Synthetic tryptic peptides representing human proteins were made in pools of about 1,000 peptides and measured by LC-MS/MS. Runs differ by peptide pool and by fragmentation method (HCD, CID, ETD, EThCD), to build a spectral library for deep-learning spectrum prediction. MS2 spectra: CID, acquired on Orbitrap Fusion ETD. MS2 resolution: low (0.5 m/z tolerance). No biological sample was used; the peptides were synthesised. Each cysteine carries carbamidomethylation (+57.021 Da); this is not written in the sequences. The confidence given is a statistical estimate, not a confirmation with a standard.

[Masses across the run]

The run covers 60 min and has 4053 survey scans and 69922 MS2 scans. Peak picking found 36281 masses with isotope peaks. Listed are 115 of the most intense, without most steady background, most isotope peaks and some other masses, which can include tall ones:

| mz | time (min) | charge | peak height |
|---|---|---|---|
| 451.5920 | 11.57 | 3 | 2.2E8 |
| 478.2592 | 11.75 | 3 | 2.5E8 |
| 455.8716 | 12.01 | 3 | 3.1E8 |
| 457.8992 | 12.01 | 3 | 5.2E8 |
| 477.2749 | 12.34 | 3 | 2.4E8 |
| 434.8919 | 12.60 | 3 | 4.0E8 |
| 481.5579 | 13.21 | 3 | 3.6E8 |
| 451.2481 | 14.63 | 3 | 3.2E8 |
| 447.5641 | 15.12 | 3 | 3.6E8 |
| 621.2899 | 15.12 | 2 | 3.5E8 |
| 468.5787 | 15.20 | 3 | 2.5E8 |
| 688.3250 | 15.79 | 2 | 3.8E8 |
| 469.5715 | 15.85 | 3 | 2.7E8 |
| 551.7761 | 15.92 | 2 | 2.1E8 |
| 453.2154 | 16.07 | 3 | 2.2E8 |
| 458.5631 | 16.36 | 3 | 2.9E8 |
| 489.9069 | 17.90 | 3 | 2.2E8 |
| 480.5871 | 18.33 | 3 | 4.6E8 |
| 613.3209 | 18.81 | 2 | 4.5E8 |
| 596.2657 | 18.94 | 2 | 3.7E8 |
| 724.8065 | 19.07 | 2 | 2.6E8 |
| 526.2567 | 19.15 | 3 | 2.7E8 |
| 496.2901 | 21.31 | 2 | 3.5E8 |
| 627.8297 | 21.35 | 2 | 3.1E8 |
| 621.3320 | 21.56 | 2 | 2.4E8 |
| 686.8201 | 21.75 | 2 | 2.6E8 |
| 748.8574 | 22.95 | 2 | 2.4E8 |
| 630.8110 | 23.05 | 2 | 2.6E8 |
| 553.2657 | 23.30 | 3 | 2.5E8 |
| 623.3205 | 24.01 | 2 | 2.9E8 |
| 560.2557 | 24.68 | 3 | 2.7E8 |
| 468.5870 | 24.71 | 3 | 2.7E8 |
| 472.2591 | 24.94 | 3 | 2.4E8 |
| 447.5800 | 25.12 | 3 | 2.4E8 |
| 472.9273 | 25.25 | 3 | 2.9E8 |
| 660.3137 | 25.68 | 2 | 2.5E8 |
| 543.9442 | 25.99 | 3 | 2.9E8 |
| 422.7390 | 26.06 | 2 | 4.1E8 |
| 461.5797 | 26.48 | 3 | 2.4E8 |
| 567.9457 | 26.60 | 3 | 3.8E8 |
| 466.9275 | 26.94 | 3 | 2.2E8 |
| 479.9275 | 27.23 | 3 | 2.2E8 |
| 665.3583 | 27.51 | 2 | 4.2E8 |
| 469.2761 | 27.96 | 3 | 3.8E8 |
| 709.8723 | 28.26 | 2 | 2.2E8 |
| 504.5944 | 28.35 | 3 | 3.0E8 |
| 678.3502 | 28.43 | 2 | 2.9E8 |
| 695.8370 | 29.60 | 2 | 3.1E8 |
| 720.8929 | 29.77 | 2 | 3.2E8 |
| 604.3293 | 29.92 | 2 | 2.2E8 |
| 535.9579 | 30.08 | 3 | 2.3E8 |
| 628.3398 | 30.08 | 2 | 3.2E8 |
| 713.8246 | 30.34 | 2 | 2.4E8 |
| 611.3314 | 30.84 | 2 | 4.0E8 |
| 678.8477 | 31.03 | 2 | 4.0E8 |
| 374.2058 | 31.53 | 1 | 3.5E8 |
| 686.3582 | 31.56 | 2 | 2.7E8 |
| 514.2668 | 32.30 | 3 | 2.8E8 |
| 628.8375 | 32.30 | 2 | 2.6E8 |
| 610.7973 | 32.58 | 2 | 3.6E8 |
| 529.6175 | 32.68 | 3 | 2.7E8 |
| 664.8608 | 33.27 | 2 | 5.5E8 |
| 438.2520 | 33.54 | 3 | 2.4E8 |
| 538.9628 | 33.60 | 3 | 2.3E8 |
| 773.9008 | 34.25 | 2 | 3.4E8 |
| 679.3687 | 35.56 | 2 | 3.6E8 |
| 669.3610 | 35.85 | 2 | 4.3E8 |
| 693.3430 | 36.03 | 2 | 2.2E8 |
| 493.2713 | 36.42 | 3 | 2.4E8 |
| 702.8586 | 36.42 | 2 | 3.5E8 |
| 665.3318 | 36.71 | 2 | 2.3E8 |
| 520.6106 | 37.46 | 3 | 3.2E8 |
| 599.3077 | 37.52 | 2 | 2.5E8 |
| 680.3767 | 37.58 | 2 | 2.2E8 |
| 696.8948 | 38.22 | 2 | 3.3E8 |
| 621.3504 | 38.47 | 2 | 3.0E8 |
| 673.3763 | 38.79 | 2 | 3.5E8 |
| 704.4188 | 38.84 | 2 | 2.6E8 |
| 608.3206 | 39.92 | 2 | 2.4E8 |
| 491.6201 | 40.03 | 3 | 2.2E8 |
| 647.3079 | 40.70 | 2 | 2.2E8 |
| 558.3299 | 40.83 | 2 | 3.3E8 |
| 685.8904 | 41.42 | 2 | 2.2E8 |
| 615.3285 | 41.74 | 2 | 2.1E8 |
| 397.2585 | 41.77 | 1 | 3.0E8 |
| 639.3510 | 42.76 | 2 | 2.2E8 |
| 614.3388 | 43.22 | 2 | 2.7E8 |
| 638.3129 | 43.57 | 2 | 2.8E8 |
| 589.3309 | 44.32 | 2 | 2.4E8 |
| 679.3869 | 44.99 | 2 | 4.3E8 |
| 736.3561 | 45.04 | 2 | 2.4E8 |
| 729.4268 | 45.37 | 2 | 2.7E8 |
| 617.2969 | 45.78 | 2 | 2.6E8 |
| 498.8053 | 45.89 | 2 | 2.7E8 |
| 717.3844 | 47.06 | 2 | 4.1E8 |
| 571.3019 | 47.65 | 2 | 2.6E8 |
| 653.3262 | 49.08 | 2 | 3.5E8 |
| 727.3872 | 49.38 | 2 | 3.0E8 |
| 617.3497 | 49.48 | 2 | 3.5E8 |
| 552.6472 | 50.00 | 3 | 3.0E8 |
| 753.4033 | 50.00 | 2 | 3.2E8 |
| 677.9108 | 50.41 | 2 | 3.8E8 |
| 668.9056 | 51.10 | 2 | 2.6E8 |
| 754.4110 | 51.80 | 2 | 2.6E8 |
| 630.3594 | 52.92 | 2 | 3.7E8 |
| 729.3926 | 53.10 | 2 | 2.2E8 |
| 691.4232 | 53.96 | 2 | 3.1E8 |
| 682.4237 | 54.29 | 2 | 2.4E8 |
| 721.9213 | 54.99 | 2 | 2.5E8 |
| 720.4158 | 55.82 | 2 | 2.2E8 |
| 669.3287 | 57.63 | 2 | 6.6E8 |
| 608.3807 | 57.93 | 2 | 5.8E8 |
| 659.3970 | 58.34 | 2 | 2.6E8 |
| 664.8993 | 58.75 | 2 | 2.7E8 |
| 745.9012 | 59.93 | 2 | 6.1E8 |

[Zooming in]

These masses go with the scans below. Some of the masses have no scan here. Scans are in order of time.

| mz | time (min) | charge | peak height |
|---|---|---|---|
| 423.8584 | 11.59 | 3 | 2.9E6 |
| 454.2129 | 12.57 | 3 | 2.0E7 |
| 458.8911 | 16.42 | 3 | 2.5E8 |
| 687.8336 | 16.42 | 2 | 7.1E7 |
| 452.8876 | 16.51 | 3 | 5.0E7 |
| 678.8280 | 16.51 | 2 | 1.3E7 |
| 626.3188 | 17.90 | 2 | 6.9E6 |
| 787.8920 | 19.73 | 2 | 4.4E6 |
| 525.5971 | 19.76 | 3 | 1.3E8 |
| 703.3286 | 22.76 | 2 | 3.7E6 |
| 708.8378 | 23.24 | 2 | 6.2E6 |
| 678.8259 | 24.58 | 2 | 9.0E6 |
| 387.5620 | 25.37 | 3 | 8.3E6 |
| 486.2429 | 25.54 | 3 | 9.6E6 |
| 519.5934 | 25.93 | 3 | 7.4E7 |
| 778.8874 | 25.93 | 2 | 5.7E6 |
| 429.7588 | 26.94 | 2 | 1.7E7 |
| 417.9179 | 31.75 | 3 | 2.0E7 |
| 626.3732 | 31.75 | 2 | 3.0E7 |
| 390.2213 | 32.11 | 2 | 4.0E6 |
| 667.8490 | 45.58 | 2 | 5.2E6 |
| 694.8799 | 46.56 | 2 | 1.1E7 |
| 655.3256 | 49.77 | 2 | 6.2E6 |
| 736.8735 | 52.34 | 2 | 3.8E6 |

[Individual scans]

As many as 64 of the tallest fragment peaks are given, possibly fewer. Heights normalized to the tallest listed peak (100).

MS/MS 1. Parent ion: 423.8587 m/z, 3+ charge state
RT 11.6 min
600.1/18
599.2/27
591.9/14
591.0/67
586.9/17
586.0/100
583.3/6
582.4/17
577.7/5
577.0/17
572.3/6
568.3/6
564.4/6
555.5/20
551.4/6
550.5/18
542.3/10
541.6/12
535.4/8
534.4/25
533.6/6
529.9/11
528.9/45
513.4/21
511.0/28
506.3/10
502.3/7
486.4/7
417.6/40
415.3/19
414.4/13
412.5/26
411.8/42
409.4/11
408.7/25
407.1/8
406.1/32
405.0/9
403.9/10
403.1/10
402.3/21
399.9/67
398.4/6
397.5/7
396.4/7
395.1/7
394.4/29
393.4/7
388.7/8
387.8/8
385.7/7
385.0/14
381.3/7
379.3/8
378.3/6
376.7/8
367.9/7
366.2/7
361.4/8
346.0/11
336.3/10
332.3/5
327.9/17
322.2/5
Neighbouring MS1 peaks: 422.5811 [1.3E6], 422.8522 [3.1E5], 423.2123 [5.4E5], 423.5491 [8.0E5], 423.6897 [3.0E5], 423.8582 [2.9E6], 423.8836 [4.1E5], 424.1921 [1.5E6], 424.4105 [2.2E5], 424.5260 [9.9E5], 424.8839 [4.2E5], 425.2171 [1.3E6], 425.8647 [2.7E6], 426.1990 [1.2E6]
Putative peptide: VNKEEAPHDCA
Confidence: 99%
Fragment matches: y5 599.2, y9++ 528.9, y10++ 586.0, b9++ 511.0, b10++ 591.0

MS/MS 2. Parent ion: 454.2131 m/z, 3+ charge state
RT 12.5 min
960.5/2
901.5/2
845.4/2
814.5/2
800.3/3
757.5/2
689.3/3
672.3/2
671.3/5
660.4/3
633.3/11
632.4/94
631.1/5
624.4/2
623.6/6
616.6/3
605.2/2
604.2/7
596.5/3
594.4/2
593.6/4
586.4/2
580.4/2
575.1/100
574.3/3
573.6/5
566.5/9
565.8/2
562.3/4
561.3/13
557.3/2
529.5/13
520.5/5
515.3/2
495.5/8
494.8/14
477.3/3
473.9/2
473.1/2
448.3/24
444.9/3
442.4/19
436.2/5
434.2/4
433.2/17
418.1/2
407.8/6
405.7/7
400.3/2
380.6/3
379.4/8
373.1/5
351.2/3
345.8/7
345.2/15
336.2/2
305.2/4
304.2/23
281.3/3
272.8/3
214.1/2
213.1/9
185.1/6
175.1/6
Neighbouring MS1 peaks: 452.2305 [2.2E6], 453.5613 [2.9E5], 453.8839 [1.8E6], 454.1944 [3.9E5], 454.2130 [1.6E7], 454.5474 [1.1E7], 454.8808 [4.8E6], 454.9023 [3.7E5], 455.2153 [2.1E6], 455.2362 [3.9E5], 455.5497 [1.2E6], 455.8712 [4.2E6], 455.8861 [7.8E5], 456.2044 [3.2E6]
Putative peptide: PDCSSGPVKEER
Confidence: 99%
Fragment matches: y1 175.1, y2 304.2, y3 433.2, y4 561.3, y5 660.4, y6 757.5, y6++ 379.4, y7 814.5, y7++ 407.8, y8 901.5, y9++ 494.8, y10++ 575.1, y11++ 632.4, b2 213.1, b3 373.1, b6 604.2, b7++ 351.2, b8 800.3, b10++ 529.5, y8-H2O++ 442.4, a2 185.1, a3 345.2, parent-H2O+++ 448.3, y3 isotope 434.2, y4 isotope 562.3, b6 isotope 605.2

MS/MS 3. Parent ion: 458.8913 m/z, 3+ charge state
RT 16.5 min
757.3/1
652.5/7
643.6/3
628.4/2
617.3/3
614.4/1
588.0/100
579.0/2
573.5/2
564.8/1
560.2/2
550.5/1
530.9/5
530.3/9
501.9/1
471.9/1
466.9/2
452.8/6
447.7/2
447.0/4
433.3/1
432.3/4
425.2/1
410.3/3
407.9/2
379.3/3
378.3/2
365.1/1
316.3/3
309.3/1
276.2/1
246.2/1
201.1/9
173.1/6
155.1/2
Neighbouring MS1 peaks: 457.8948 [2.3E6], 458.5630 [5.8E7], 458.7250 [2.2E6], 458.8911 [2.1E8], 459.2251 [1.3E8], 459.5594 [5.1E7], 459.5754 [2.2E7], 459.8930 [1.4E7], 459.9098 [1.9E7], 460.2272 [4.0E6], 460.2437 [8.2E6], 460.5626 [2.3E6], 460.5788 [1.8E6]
Putative peptide: AEDGAGLEAREEK
Confidence: 99%
Fragment matches: y10++ 530.3, y11++ 588.0, y12++ 652.5, b2 201.1, b3 316.3, y12-H2O++ 643.6, a2 173.1

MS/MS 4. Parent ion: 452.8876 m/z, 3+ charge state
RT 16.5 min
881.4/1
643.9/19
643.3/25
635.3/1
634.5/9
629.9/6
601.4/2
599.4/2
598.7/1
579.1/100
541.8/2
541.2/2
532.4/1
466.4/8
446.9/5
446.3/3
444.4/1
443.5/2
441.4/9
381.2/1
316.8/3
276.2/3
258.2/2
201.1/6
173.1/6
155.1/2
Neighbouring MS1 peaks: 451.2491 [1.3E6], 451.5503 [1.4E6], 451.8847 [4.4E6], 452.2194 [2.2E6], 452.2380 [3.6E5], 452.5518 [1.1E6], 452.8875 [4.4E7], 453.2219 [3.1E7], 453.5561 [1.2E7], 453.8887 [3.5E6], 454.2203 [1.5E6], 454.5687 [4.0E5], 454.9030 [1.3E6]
Relative to scan 3, this peptide measures about 18.01 Da lighter. Shared peaks include that scan's b2. Shifted by that mass, divided by the ion's charge: that scan's y11++ to 579.1, y12++ to 643.3.
Putative peptide: AED[-18.0106]GAGLEAREEK
Confidence: 80%
Fragment matches: y2 276.2, y5++ 316.8, y8++ 466.4, y11++ 579.1, y12++ 643.3, b2 201.1, b11++ 541.2, y2-H2O 258.2, y12-H2O++ 634.5, a2 173.1, parent-H2O+++ 446.9

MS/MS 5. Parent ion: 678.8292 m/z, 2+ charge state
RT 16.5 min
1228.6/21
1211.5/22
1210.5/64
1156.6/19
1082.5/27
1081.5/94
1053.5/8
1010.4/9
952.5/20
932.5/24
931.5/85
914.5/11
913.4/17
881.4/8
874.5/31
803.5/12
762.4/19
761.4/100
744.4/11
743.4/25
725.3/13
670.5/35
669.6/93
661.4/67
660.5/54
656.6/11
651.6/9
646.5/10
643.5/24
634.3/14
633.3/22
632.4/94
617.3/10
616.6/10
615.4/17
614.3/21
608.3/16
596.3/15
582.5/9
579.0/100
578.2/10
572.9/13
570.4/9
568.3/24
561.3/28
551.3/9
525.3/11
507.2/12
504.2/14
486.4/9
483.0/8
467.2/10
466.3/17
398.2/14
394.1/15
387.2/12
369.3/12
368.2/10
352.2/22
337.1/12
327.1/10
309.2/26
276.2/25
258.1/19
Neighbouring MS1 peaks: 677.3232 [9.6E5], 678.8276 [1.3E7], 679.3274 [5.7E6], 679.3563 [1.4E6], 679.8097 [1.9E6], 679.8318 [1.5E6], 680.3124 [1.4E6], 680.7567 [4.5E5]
Putative peptide: AED[-18.0106]GAGLEAREEK
Confidence: 85%
Fragment matches: y2 276.2, y4 561.3, y5 632.4, y6 761.4, y7 874.5, y8 931.5, y8++ 466.3, y11 1156.6, y11++ 579.0, y12++ 643.5, b7 596.3, b8 725.3, b10 952.5, b11 1081.5, b12 1210.5, y2-H2O 258.1, y3-H2O 387.2, y5-H2O 614.3, y6-H2O 743.4, b4-H2O 337.1, b7-H2O 578.2, a4 327.1, a5 398.2, a7 568.3, parent-H2O++ 669.6, y5 isotope 633.3, y6 isotope 762.4, y8 isotope 932.5, b11 isotope 1082.5, b12 isotope 1211.5

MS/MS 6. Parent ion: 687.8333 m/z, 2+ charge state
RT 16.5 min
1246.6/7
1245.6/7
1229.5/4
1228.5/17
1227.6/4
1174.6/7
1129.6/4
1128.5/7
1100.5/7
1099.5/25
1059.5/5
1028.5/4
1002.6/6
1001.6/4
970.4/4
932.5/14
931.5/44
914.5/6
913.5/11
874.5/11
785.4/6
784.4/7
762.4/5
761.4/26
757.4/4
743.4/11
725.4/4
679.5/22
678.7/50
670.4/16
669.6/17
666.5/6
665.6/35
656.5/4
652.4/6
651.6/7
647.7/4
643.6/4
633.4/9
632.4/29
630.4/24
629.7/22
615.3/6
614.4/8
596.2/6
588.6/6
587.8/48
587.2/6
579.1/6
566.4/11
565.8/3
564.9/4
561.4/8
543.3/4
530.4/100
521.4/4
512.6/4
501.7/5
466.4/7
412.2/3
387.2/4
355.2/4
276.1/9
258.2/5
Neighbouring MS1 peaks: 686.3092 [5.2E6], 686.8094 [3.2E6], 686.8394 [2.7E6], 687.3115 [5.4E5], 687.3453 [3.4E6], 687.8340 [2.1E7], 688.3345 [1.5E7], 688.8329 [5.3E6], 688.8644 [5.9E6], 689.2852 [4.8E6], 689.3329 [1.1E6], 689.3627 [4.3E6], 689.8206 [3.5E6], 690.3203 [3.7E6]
Relative to scan 5, this peptide measures about 18.01 Da heavier. Recurring here: scan 5's y2, y4, y5, y6, y7, y8 and y8++. Moved by the same mass: that scan's b8 to 743.4, b10 to 970.4, b11 to 1099.5, b12 to 1228.5, y11 to 1174.6.
Putative peptide: AEDGAGLEAREEK
Confidence: 99%
Fragment matches: y2 276.1, y4 561.4, y5 632.4, y6 761.4, y7 874.5, y8 931.5, y8++ 466.4, y9 1002.6, y10++ 530.4, y11 1174.6, y11++ 587.8, b8 743.4, b10 970.4, b11 1099.5, b12 1228.5, y2-H2O 258.2, y3-H2O 387.2, y4-H2O 543.3, y8-H2O 913.5, b4-H2O 355.2, b7-H2O 596.2, b8-H2O 725.4, b7 or y5-H2O 614.4, parent-H2O++ 678.7, y5 isotope 633.4, y6 isotope 762.4, y8 isotope 932.5, b11 isotope 1100.5, b12 isotope 1229.5

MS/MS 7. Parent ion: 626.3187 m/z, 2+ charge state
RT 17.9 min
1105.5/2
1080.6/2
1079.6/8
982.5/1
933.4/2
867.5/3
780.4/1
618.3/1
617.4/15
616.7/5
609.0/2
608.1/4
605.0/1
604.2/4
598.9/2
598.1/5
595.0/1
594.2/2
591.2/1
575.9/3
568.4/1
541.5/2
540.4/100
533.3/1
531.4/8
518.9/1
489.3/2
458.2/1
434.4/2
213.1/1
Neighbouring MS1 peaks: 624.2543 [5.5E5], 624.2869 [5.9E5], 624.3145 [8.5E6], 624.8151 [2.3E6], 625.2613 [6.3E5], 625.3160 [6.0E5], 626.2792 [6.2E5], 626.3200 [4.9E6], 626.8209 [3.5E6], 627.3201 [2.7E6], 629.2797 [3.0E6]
Putative peptide: TAPDSYKVQDK
Confidence: 99%
Fragment matches: y4 489.3, y5 617.4, y7 867.5, y7++ 434.4, y9 1079.6, y9++ 540.4, y10++ 575.9, b10 1105.5, y9-H2O++ 531.4, y9 isotope 1080.6

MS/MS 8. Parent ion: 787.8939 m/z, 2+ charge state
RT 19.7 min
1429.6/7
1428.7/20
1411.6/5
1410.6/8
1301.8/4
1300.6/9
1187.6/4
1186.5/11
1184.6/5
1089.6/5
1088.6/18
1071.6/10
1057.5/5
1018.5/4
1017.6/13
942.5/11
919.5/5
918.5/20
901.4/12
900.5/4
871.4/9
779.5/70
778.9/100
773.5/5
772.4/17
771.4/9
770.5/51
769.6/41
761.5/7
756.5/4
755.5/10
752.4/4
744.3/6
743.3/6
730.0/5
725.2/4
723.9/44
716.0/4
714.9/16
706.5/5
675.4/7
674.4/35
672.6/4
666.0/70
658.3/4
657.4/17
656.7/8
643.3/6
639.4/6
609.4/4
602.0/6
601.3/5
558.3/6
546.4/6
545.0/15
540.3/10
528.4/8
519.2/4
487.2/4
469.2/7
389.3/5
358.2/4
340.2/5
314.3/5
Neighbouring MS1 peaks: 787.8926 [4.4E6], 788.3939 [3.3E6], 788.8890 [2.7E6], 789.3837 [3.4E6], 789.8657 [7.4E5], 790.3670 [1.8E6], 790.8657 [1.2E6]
Putative peptide: EDLEAVEDRENKK
Confidence: 99%
Fragment matches: y3 389.3, y5 674.4, y7 918.5, y8 1017.6, y9 1088.6, y9++ 545.0, y10++ 609.4, y11++ 666.0, b3 358.2, b4 487.2, b5 558.3, b8 901.4, b9 1057.5, b10 1186.5, b11 1300.6, b12 1428.7, y6-NH3 772.4, y7-H2O 900.5, y9-NH3 1071.6, b3-H2O 340.2, b4-H2O 469.2, b5-H2O 540.3, b6-H2O 639.4, b12-H2O 1410.6, b6 or y5-NH3 657.4, parent-H2O++ 778.9, y5 isotope 675.4, y6-NH3 isotope 773.5, y7 isotope 919.5, y8 isotope 1018.5, y9 isotope 1089.6, b10 isotope 1187.6, b11 isotope 1301.8, b12 isotope 1429.6

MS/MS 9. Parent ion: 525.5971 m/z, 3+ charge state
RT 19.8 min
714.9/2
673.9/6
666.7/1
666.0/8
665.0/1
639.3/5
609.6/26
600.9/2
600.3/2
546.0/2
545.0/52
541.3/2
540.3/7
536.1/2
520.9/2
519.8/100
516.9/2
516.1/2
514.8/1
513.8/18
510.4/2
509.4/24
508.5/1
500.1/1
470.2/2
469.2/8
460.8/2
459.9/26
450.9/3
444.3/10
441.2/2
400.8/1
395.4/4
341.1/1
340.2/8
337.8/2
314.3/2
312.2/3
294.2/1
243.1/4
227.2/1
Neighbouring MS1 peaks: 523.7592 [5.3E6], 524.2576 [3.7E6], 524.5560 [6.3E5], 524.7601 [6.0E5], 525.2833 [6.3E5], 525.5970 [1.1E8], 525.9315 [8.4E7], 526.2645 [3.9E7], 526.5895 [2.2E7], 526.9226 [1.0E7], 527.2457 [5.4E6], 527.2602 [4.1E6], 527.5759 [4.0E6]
The same neutral mass as scan 8, at another charge and at about the same time. Recurring here: scan 8's y9++, y10++ and y11++.
Putative peptide: EDLEAVEDRENKK
Confidence: 99%
Fragment matches: y5++ 337.8, y6++ 395.4, y7++ 459.9, y8++ 509.4, y9++ 545.0, y10++ 609.6, y11++ 666.0, y11+++ 444.3, b4-H2O 469.2, b5-H2O 540.3, b6-H2O 639.3, b3-H2O or y8+++ 340.2, parent-H2O+++ 519.8, b4-H2O isotope 470.2, b5-H2O isotope 541.3

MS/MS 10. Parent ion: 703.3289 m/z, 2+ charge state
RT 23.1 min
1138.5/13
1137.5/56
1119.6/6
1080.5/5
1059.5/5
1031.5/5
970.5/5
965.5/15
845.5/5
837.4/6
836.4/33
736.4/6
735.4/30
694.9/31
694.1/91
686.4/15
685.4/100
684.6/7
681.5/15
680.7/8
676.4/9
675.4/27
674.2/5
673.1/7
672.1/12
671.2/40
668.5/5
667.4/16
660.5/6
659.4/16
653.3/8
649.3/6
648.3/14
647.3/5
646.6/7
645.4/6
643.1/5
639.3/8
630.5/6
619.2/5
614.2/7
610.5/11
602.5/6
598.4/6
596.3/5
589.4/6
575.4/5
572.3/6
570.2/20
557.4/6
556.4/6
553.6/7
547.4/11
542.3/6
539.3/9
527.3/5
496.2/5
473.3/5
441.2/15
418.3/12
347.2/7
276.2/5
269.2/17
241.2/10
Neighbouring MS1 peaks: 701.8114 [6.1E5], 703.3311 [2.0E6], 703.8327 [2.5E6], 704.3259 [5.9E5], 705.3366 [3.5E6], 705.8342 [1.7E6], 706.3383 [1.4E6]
Putative peptide: [+26.0157]-IEGDETSTEAATR
Confidence: 80%
Fragment matches: y2 276.2, y3 347.2, y4 418.3, y5 547.4, y6 648.3, y7 735.4, y8 836.4, y9 965.5, y10 1080.5, y11 1137.5, b2 269.2, b4 441.2, b5 570.2, b6 671.2, b10 1059.5, y11-H2O 1119.6, b6-H2O 653.3, b9-H2O 970.5, a2 241.2, a5 542.3, a10 1031.5, parent-H2O++ 694.1, y6 isotope 649.3, b6 isotope 672.1, y7 isotope 736.4, y8 isotope 837.4, y11 isotope 1138.5

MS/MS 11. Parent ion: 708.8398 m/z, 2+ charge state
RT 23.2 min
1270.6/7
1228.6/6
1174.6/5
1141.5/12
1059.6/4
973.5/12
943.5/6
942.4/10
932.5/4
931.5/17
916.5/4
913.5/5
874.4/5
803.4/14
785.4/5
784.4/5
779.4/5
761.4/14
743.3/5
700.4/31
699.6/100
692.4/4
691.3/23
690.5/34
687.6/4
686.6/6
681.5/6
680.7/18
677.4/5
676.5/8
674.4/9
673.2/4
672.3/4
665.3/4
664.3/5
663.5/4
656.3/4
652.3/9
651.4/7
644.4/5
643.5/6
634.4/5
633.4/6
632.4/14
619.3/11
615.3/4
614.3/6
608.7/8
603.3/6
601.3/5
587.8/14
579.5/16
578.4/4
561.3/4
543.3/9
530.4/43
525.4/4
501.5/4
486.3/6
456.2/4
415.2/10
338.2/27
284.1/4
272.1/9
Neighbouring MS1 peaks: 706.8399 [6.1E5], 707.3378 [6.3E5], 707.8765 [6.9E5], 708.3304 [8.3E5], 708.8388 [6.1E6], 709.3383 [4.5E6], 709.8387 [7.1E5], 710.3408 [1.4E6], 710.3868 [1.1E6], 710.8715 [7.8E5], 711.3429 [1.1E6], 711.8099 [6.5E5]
Against scan 3, the neutral mass is about 42.01 Da heavier. The peaks in common include that scan's y10++, y11++ and y12++.
Putative peptide: [+42.0106]-AEDGAGLEAREEK
Confidence: 90%
Fragment matches: y4 561.3, y5 632.4, y6 761.4, y7 874.4, y8 931.5, y10 1059.6, y10++ 530.4, y11 1174.6, y11++ 587.8, y12++ 652.3, b4 415.2, b5 486.3, b6 543.3, b7 656.3, b8 785.4, b11 1141.5, b12 1270.6, y5-H2O 614.3, y6-H2O 743.3, y8-H2O 913.5, b6-H2O 525.4, parent-H2O++ 699.6, y5 isotope 633.4, y8 isotope 932.5

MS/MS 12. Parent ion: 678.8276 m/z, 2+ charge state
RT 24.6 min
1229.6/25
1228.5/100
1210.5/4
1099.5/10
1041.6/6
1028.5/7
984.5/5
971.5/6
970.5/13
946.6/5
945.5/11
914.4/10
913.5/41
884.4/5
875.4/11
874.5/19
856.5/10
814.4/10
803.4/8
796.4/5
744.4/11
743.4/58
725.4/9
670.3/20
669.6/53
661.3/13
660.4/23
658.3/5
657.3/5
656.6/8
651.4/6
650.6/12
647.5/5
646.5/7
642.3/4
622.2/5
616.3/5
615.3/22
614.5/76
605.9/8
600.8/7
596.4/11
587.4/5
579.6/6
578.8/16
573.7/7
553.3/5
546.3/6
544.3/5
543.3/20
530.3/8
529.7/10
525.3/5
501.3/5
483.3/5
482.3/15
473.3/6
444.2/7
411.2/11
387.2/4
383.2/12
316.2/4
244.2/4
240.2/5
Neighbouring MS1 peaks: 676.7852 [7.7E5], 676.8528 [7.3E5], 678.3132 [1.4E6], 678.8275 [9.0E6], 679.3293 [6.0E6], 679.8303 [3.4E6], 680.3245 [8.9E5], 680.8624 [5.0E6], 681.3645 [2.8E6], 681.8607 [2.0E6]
Against scan 6, the neutral mass is about 18.01 Da lighter. Shared peaks include that scan's b10 and b11. Shifted by that mass: that scan's b12 to 1210.5, y4 to 543.3, y5 to 614.5, y6 to 743.4, y7 to 856.5.
Putative peptide: AEDGAGLEAREE[-18.0106]K
Confidence: 70%
Next best: AEDGAGLEARE[-18.0106]EK 15%
Same sequence; the site is what is uncertain.
Fragment matches under the best match: y3 387.2, y4 543.3, y5 614.5, y6 743.4, y7 856.5, y8 913.5, y9 984.5, y10 1041.6, y11++ 578.8, b3 316.2, b5 444.2, b6 501.3, b9 814.4, b10 970.5, b11 1099.5, b12 1210.5, y2-H2O 240.2, y4-H2O 525.3, b9-H2O 796.4, y5-H2O or b7-H2O 596.4, y6-H2O or b8-H2O 725.4, parent-H2O++ 669.6, y4 isotope 544.3, y5 isotope 615.3, y6 isotope 744.4, y8 isotope 914.4, b10 isotope 971.5

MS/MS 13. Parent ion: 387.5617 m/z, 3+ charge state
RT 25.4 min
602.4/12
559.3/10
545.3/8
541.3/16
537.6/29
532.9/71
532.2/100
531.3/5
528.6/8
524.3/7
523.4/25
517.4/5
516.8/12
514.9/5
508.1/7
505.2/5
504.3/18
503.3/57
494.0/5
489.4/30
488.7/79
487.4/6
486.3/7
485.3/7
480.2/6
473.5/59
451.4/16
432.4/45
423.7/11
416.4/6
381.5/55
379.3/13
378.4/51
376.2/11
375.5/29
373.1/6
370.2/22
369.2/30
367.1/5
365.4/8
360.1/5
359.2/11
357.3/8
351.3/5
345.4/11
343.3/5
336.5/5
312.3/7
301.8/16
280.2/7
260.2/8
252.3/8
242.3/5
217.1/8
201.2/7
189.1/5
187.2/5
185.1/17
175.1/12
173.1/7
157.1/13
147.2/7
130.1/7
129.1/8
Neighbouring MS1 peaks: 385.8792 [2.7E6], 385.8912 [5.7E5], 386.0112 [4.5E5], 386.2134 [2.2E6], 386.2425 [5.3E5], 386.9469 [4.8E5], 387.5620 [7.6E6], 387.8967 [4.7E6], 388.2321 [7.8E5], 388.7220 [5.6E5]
Putative peptide: PSISSSVSRLK
Confidence: 99%
Fragment matches: y1 147.2, y2 260.2, y3 416.4, y4 503.3, y5 602.4, y5++ 301.8, y6++ 345.4, y8++ 432.4, y9++ 488.7, y10++ 532.2, b2 185.1, b6 559.3, b9++ 451.4, b6-H2O 541.3, a2 157.1, parent-H2O+++ 381.5, y4 isotope 504.3

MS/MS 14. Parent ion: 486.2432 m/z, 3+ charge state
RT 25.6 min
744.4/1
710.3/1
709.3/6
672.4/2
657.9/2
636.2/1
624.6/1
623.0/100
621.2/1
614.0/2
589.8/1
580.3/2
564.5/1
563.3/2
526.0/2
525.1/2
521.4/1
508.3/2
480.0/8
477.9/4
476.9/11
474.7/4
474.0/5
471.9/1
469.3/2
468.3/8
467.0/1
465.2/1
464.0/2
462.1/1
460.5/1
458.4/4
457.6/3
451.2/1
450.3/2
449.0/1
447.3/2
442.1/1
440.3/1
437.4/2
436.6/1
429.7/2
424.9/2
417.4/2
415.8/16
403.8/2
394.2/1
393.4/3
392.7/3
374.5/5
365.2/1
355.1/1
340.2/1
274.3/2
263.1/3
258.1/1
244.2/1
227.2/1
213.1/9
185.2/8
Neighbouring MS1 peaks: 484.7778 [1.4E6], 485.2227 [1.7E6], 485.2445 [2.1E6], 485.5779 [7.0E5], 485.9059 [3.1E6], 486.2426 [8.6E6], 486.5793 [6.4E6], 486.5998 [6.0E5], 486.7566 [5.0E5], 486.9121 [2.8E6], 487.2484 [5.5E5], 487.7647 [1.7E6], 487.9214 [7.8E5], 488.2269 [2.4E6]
Putative peptide: MAAAAAQGGGGGEPRR
Confidence: 40%
Fragment matches: y5 614.0, b5 415.8, y10-H2O++ or y10-NH3++ 476.9

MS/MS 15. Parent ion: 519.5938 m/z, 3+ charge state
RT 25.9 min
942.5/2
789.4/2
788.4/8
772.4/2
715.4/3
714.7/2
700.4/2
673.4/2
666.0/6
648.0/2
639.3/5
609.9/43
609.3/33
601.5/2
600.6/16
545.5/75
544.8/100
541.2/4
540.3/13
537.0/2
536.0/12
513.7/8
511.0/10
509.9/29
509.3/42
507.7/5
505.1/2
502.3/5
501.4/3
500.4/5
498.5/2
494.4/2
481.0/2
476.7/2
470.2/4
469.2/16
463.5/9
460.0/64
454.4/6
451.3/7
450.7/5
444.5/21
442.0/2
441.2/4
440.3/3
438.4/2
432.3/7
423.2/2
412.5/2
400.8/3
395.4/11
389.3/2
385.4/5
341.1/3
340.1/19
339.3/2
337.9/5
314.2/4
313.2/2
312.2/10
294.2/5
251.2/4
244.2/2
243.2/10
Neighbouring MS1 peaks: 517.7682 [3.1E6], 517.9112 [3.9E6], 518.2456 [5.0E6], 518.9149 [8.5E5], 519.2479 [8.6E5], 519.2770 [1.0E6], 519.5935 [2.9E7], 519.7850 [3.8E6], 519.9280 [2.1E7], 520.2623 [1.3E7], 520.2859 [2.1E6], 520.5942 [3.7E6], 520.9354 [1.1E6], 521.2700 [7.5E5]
Compared with scan 9, this peptide measures about 18.01 Da lighter. The peaks in common include scan 9's y6++, y7++, y8++, y9++, y10++, y11++ and y11+++.
Putative peptide: ED[-18.0106]LEAVEDRENKK
Confidence: 70%
Next best: E[-18.0106]DLEAVEDRENKK 15%
Same sequence; the site is what is uncertain.
Fragment matches under the best match: y6++ 395.4, y7++ 460.0, y8++ 509.3, y9++ 544.8, y10++ 609.3, y11++ 666.0, y11+++ 444.5, b3 340.1, b4 469.2, b5 540.3, b6 639.3, y9-H2O++ 536.0, a3 312.2, parent-H2O+++ 513.7, b4 isotope 470.2, b5 isotope 541.2

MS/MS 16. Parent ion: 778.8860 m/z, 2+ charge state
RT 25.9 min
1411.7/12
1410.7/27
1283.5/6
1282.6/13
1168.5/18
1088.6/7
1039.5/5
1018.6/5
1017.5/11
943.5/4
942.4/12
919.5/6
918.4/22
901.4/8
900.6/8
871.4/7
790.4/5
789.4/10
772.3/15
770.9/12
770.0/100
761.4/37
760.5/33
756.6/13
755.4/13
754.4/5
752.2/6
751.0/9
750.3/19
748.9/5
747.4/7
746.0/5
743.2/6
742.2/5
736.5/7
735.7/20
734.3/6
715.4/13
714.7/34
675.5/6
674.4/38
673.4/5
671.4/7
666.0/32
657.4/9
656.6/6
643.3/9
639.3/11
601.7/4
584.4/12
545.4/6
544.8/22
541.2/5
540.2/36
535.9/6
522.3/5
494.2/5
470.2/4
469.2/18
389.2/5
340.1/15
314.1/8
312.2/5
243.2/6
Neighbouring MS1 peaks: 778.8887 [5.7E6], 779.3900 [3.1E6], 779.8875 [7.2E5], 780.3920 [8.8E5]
Relative to scan 8, this peptide measures about 18.02 Da lighter. Recurring here: that scan's y3, y5, y7, y8, y9, y9++ and y11++. Moved by the same mass: scan 8's b3 to 340.1, b4 to 469.2, b5 to 540.2, b9 to 1039.5, b10 to 1168.5.
Putative peptide: ED[-18.0106]LEAVEDRENKK
Confidence: 75%
Next best: E[-18.0106]DLEAVEDRENKK 5%
Same sequence; the site is what is uncertain.
Fragment matches under the best match: y3 389.2, y5 674.4, y6 789.4, y7 918.4, y8 1017.5, y9 1088.6, y9++ 544.8, y11++ 666.0, y12++ 714.7, b3 340.1, b4 469.2, b5 540.2, b6 639.3, b9 1039.5, b10 1168.5, b11 1282.6, b12 1410.7, y5-NH3 657.4, y7-H2O 900.6, y7-NH3 901.4, y9-H2O++ 535.9, b5-H2O 522.3, b7-H2O 750.3, a3 312.2, parent-H2O++ 770.0, b4 isotope 470.2, b5 isotope 541.2, y5 isotope 675.5, y6 isotope 790.4, y7 isotope 919.5, y8 isotope 1018.6, b11 isotope 1283.5, b12 isotope 1411.7

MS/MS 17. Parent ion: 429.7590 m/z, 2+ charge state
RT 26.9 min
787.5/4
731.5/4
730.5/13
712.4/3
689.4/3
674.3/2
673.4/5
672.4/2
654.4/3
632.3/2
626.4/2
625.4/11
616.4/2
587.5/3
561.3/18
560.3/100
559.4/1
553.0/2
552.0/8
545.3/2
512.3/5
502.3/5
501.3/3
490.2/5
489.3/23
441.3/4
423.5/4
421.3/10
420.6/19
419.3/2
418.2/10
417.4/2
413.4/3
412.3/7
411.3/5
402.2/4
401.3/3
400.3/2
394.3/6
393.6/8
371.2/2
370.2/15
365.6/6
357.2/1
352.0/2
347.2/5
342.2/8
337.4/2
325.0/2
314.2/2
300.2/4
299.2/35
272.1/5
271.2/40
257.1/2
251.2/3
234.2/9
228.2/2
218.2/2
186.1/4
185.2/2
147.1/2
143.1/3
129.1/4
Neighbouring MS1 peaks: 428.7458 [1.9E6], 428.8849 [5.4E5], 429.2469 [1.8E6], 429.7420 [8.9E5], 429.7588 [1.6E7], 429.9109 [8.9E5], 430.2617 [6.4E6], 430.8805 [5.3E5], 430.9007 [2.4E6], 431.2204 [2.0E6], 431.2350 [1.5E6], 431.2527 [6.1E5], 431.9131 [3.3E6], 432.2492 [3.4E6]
Putative peptide: AGGIAAAISK
Confidence: 99%
Fragment matches: y2 234.2, y3 347.2, y4 418.2, y5 489.3, y6 560.3, y7 673.4, y8 730.5, y9 787.5, y9++ 394.3, b3 186.1, b4 299.2, b5 370.2, b6 441.3, b7 512.3, b8 625.4, y4-NH3 401.3, a4 271.2, a5 342.2, parent-H2O++ 420.6, b5 isotope 371.2, y4 isotope 419.3, y5 isotope 490.2, y6 isotope 561.3, b8 isotope 626.4, y7 isotope 674.3, y8 isotope 731.5

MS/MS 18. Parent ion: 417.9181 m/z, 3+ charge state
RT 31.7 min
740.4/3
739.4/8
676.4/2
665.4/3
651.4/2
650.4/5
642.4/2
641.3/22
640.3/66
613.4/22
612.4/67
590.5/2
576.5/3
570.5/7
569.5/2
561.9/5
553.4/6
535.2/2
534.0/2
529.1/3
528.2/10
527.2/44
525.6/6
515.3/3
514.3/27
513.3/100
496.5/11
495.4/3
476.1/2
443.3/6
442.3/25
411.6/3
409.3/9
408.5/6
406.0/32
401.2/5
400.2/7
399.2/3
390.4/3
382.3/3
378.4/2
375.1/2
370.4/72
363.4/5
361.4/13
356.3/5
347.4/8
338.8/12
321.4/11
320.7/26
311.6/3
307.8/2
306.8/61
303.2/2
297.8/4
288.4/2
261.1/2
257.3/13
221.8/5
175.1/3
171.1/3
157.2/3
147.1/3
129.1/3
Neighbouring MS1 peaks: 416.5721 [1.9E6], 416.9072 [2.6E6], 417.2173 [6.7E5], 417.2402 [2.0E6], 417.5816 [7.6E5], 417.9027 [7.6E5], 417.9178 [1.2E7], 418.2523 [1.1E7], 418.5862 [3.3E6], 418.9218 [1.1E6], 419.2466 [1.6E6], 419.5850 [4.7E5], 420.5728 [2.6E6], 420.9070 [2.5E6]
Putative peptide: KAPDDLVAPVVK
Confidence: 99%
Fragment matches: y1 147.1, y4 442.3, y5 513.3, y5++ 257.3, y6 612.4, y6++ 306.8, y7++ 363.4, b5 527.2, b6 640.3, b6++ 320.7, b7 739.4, b7++ 370.4, b8++ 406.0, y1-H2O 129.1, b7-H2O++ 361.4, y4 isotope 443.3, y5 isotope 514.3, b5 isotope 528.2, y6 isotope 613.4, b6 isotope 641.3, b7 isotope 740.4

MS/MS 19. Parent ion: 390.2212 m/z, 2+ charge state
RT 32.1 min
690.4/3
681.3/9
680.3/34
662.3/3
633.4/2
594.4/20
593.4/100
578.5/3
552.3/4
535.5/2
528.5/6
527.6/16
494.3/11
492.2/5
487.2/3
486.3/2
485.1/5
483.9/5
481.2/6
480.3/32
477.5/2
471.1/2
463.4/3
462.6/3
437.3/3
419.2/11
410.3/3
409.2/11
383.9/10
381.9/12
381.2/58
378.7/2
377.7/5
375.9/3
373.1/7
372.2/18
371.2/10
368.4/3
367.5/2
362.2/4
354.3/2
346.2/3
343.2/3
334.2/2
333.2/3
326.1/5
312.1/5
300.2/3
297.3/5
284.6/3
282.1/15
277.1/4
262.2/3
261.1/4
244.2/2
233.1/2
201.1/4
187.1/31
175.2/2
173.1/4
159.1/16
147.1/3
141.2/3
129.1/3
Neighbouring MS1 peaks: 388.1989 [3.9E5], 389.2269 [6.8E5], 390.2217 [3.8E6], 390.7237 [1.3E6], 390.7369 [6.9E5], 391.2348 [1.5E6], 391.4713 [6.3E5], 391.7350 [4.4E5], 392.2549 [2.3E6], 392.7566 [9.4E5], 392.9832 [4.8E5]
Putative peptide: VSLAFDK
Confidence: 99%
Fragment matches: y1 147.1, y2 262.2, y3 409.2, y4 480.3, y5 593.4, y6 680.3, b2 187.1, b3 300.2, b4 371.2, y1-H2O 129.1, y6-H2O 662.3, b3-H2O 282.1, a2 159.1, parent-H2O++ 381.2, y3 isotope 410.3, y4 isotope 481.2, y5 isotope 594.4, y6 isotope 681.3

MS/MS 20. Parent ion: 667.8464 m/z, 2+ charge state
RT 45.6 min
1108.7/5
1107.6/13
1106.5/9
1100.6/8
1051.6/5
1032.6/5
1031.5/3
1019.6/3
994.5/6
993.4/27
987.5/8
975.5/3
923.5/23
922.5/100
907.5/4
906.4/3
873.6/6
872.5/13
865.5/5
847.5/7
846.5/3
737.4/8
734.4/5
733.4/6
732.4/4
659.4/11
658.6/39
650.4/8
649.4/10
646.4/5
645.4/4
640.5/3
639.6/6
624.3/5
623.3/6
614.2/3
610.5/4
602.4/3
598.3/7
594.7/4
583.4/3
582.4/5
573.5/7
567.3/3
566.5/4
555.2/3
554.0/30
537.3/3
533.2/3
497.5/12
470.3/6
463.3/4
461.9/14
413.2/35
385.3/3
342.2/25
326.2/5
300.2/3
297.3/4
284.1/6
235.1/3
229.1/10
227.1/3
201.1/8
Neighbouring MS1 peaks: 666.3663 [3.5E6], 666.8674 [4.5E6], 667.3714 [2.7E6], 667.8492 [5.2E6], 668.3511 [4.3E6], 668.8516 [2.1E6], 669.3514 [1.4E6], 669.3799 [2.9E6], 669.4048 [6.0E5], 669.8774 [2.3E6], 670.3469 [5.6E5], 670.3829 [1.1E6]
Putative peptide: DILAPNLQWHAG
Confidence: 90%
Fragment matches: y3 284.1, y4 470.3, y5 598.3, y8 922.5, y8++ 461.9, y9 993.4, y9++ 497.5, y10 1106.5, y10++ 554.0, b2 229.1, b3 342.2, b4 413.2, b6 624.3, b7 737.4, b8 865.5, b9 1051.6, b8-H2O 847.5, a2 201.1, a4 385.3, parent-H2O++ 658.6, y8 isotope 923.5, y9 isotope 994.5

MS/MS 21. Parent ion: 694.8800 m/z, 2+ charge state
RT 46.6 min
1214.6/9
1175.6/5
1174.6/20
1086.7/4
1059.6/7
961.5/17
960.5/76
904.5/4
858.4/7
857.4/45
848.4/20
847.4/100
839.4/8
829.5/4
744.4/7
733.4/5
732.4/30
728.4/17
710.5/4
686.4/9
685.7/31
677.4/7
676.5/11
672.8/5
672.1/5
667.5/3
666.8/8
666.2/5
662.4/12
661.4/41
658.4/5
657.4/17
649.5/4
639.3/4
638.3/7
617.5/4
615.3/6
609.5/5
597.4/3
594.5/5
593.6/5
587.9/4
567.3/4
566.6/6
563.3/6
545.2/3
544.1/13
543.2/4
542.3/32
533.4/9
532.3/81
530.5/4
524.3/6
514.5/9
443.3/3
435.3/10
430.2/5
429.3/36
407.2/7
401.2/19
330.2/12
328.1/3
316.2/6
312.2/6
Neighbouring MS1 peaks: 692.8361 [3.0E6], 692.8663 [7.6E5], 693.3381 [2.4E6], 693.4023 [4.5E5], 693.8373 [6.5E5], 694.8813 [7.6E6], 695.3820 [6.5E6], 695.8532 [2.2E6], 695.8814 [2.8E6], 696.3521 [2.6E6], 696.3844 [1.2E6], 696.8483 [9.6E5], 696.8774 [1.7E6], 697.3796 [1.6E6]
Putative peptide: ITDVIDAEPFIR
Confidence: 99%
Fragment matches: y3 435.3, y4 532.3, y5 661.4, y6 732.4, y7 847.4, y8 960.5, y9 1059.6, y9++ 530.5, y10 1174.6, y10++ 587.9, y11++ 638.3, b3 330.2, b4 429.3, b5 542.3, b6 657.4, b7 728.4, b8 857.4, b11 1214.6, b3-H2O 312.2, b5-H2O 524.3, b7-H2O 710.5, b8-H2O 839.4, a4 401.2, a5 or y4-H2O 514.5, parent-H2O++ 685.7, b4 isotope 430.2, y4 isotope 533.4, b5 isotope 543.2, b6 isotope 658.4, y5 isotope 662.4, y6 isotope 733.4, y7 isotope 848.4, b8 isotope 858.4, y8 isotope 961.5, y10 isotope 1175.6

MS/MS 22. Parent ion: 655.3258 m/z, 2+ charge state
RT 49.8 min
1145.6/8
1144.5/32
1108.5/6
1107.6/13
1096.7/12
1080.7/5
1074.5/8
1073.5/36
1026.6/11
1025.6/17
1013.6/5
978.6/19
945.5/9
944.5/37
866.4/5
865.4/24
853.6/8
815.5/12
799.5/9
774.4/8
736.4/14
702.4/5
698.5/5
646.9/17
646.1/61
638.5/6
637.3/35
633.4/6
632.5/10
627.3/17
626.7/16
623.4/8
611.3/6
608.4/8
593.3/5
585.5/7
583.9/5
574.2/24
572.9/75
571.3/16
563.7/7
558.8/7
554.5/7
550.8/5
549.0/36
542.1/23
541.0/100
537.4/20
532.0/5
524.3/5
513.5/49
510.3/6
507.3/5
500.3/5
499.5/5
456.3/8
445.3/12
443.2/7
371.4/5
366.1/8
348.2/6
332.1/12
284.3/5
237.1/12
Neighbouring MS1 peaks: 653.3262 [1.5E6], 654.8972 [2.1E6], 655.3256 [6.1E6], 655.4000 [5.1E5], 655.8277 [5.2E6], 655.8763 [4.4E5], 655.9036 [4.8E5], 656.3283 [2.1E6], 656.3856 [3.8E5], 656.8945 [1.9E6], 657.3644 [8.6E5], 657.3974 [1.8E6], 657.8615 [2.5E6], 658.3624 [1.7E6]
Putative peptide: MAELEKLEEAF
Confidence: 99%
Fragment matches: y2 237.1, y3 366.1, y5 608.4, y6 736.4, y7 865.4, y8 978.6, y9 1107.6, y9++ 554.5, b3 332.1, b4 445.3, b5 574.2, b6 702.4, b7 815.5, b8 944.5, b9 1073.5, b9++ 537.4, b10 1144.5, b10++ 572.9, y3-H2O 348.2, parent-H2O++ 646.1, y7 isotope 866.4, b8 isotope 945.5, b9 isotope 1074.5, y9 isotope 1108.5, b10 isotope 1145.6

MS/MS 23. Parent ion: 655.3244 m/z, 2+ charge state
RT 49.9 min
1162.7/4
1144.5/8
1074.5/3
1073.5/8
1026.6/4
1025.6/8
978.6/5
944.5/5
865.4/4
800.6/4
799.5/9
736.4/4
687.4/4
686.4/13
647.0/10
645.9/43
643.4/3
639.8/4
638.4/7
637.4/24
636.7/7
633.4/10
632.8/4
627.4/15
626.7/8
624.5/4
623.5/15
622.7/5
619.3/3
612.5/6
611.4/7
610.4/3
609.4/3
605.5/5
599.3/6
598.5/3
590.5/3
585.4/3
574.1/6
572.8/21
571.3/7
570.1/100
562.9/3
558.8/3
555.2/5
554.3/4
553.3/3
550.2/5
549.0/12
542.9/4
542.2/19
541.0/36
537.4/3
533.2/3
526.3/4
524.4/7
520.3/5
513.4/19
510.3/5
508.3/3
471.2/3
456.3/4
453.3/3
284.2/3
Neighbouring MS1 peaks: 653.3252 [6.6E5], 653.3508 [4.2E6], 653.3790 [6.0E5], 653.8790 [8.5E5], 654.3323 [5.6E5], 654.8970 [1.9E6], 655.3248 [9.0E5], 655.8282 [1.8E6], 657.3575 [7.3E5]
Same precursor as scan 22 and at about the same time. Shared peaks include scan 22's b8, b9, b10, b10++, y6, y7 and y8.
Putative peptide: MAELEKLEEAF
Confidence: 98%
Fragment matches: y6 736.4, y7 865.4, y8 978.6, b8 944.5, b9 1073.5, b10 1144.5, b10++ 572.8, parent-H2O++ 645.9, b9 isotope 1074.5

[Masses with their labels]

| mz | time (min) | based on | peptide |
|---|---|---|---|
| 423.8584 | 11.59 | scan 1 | VNKEEAPHDCA |
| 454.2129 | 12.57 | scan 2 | PDCSSGPVKEER |
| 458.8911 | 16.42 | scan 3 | AEDGAGLEAREEK |
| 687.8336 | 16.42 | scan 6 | AEDGAGLEAREEK |
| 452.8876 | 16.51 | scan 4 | AED[-18.0106]GAGLEAREEK (uncertain) |
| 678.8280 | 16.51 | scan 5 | AED[-18.0106]GAGLEAREEK |
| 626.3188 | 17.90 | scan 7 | TAPDSYKVQDK |
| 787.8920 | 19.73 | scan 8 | EDLEAVEDRENKK |
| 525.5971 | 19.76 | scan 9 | EDLEAVEDRENKK |
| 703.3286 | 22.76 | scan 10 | [+26.0157]-IEGDETSTEAATR (uncertain) |
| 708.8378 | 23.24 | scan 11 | [+42.0106]-AEDGAGLEAREEK |
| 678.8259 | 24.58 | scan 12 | AEDGAGLEAREE[-18.0106]K (site uncertain) |
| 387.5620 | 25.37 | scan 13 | PSISSSVSRLK |
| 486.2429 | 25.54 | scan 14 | MAAAAAQGGGGGEPRR (only a guess) |
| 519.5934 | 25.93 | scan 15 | ED[-18.0106]LEAVEDRENKK (site uncertain) |
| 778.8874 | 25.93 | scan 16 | ED[-18.0106]LEAVEDRENKK (site uncertain) |
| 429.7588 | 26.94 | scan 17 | AGGIAAAISK |
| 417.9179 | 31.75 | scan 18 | KAPDDLVAPVVK |
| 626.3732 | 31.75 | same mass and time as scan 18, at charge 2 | KAPDDLVAPVVK |
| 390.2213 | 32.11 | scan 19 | VSLAFDK |
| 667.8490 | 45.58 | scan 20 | DILAPNLQWHAG |
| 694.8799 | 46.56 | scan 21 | ITDVIDAEPFIR |
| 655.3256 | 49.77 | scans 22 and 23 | MAELEKLEEAF |
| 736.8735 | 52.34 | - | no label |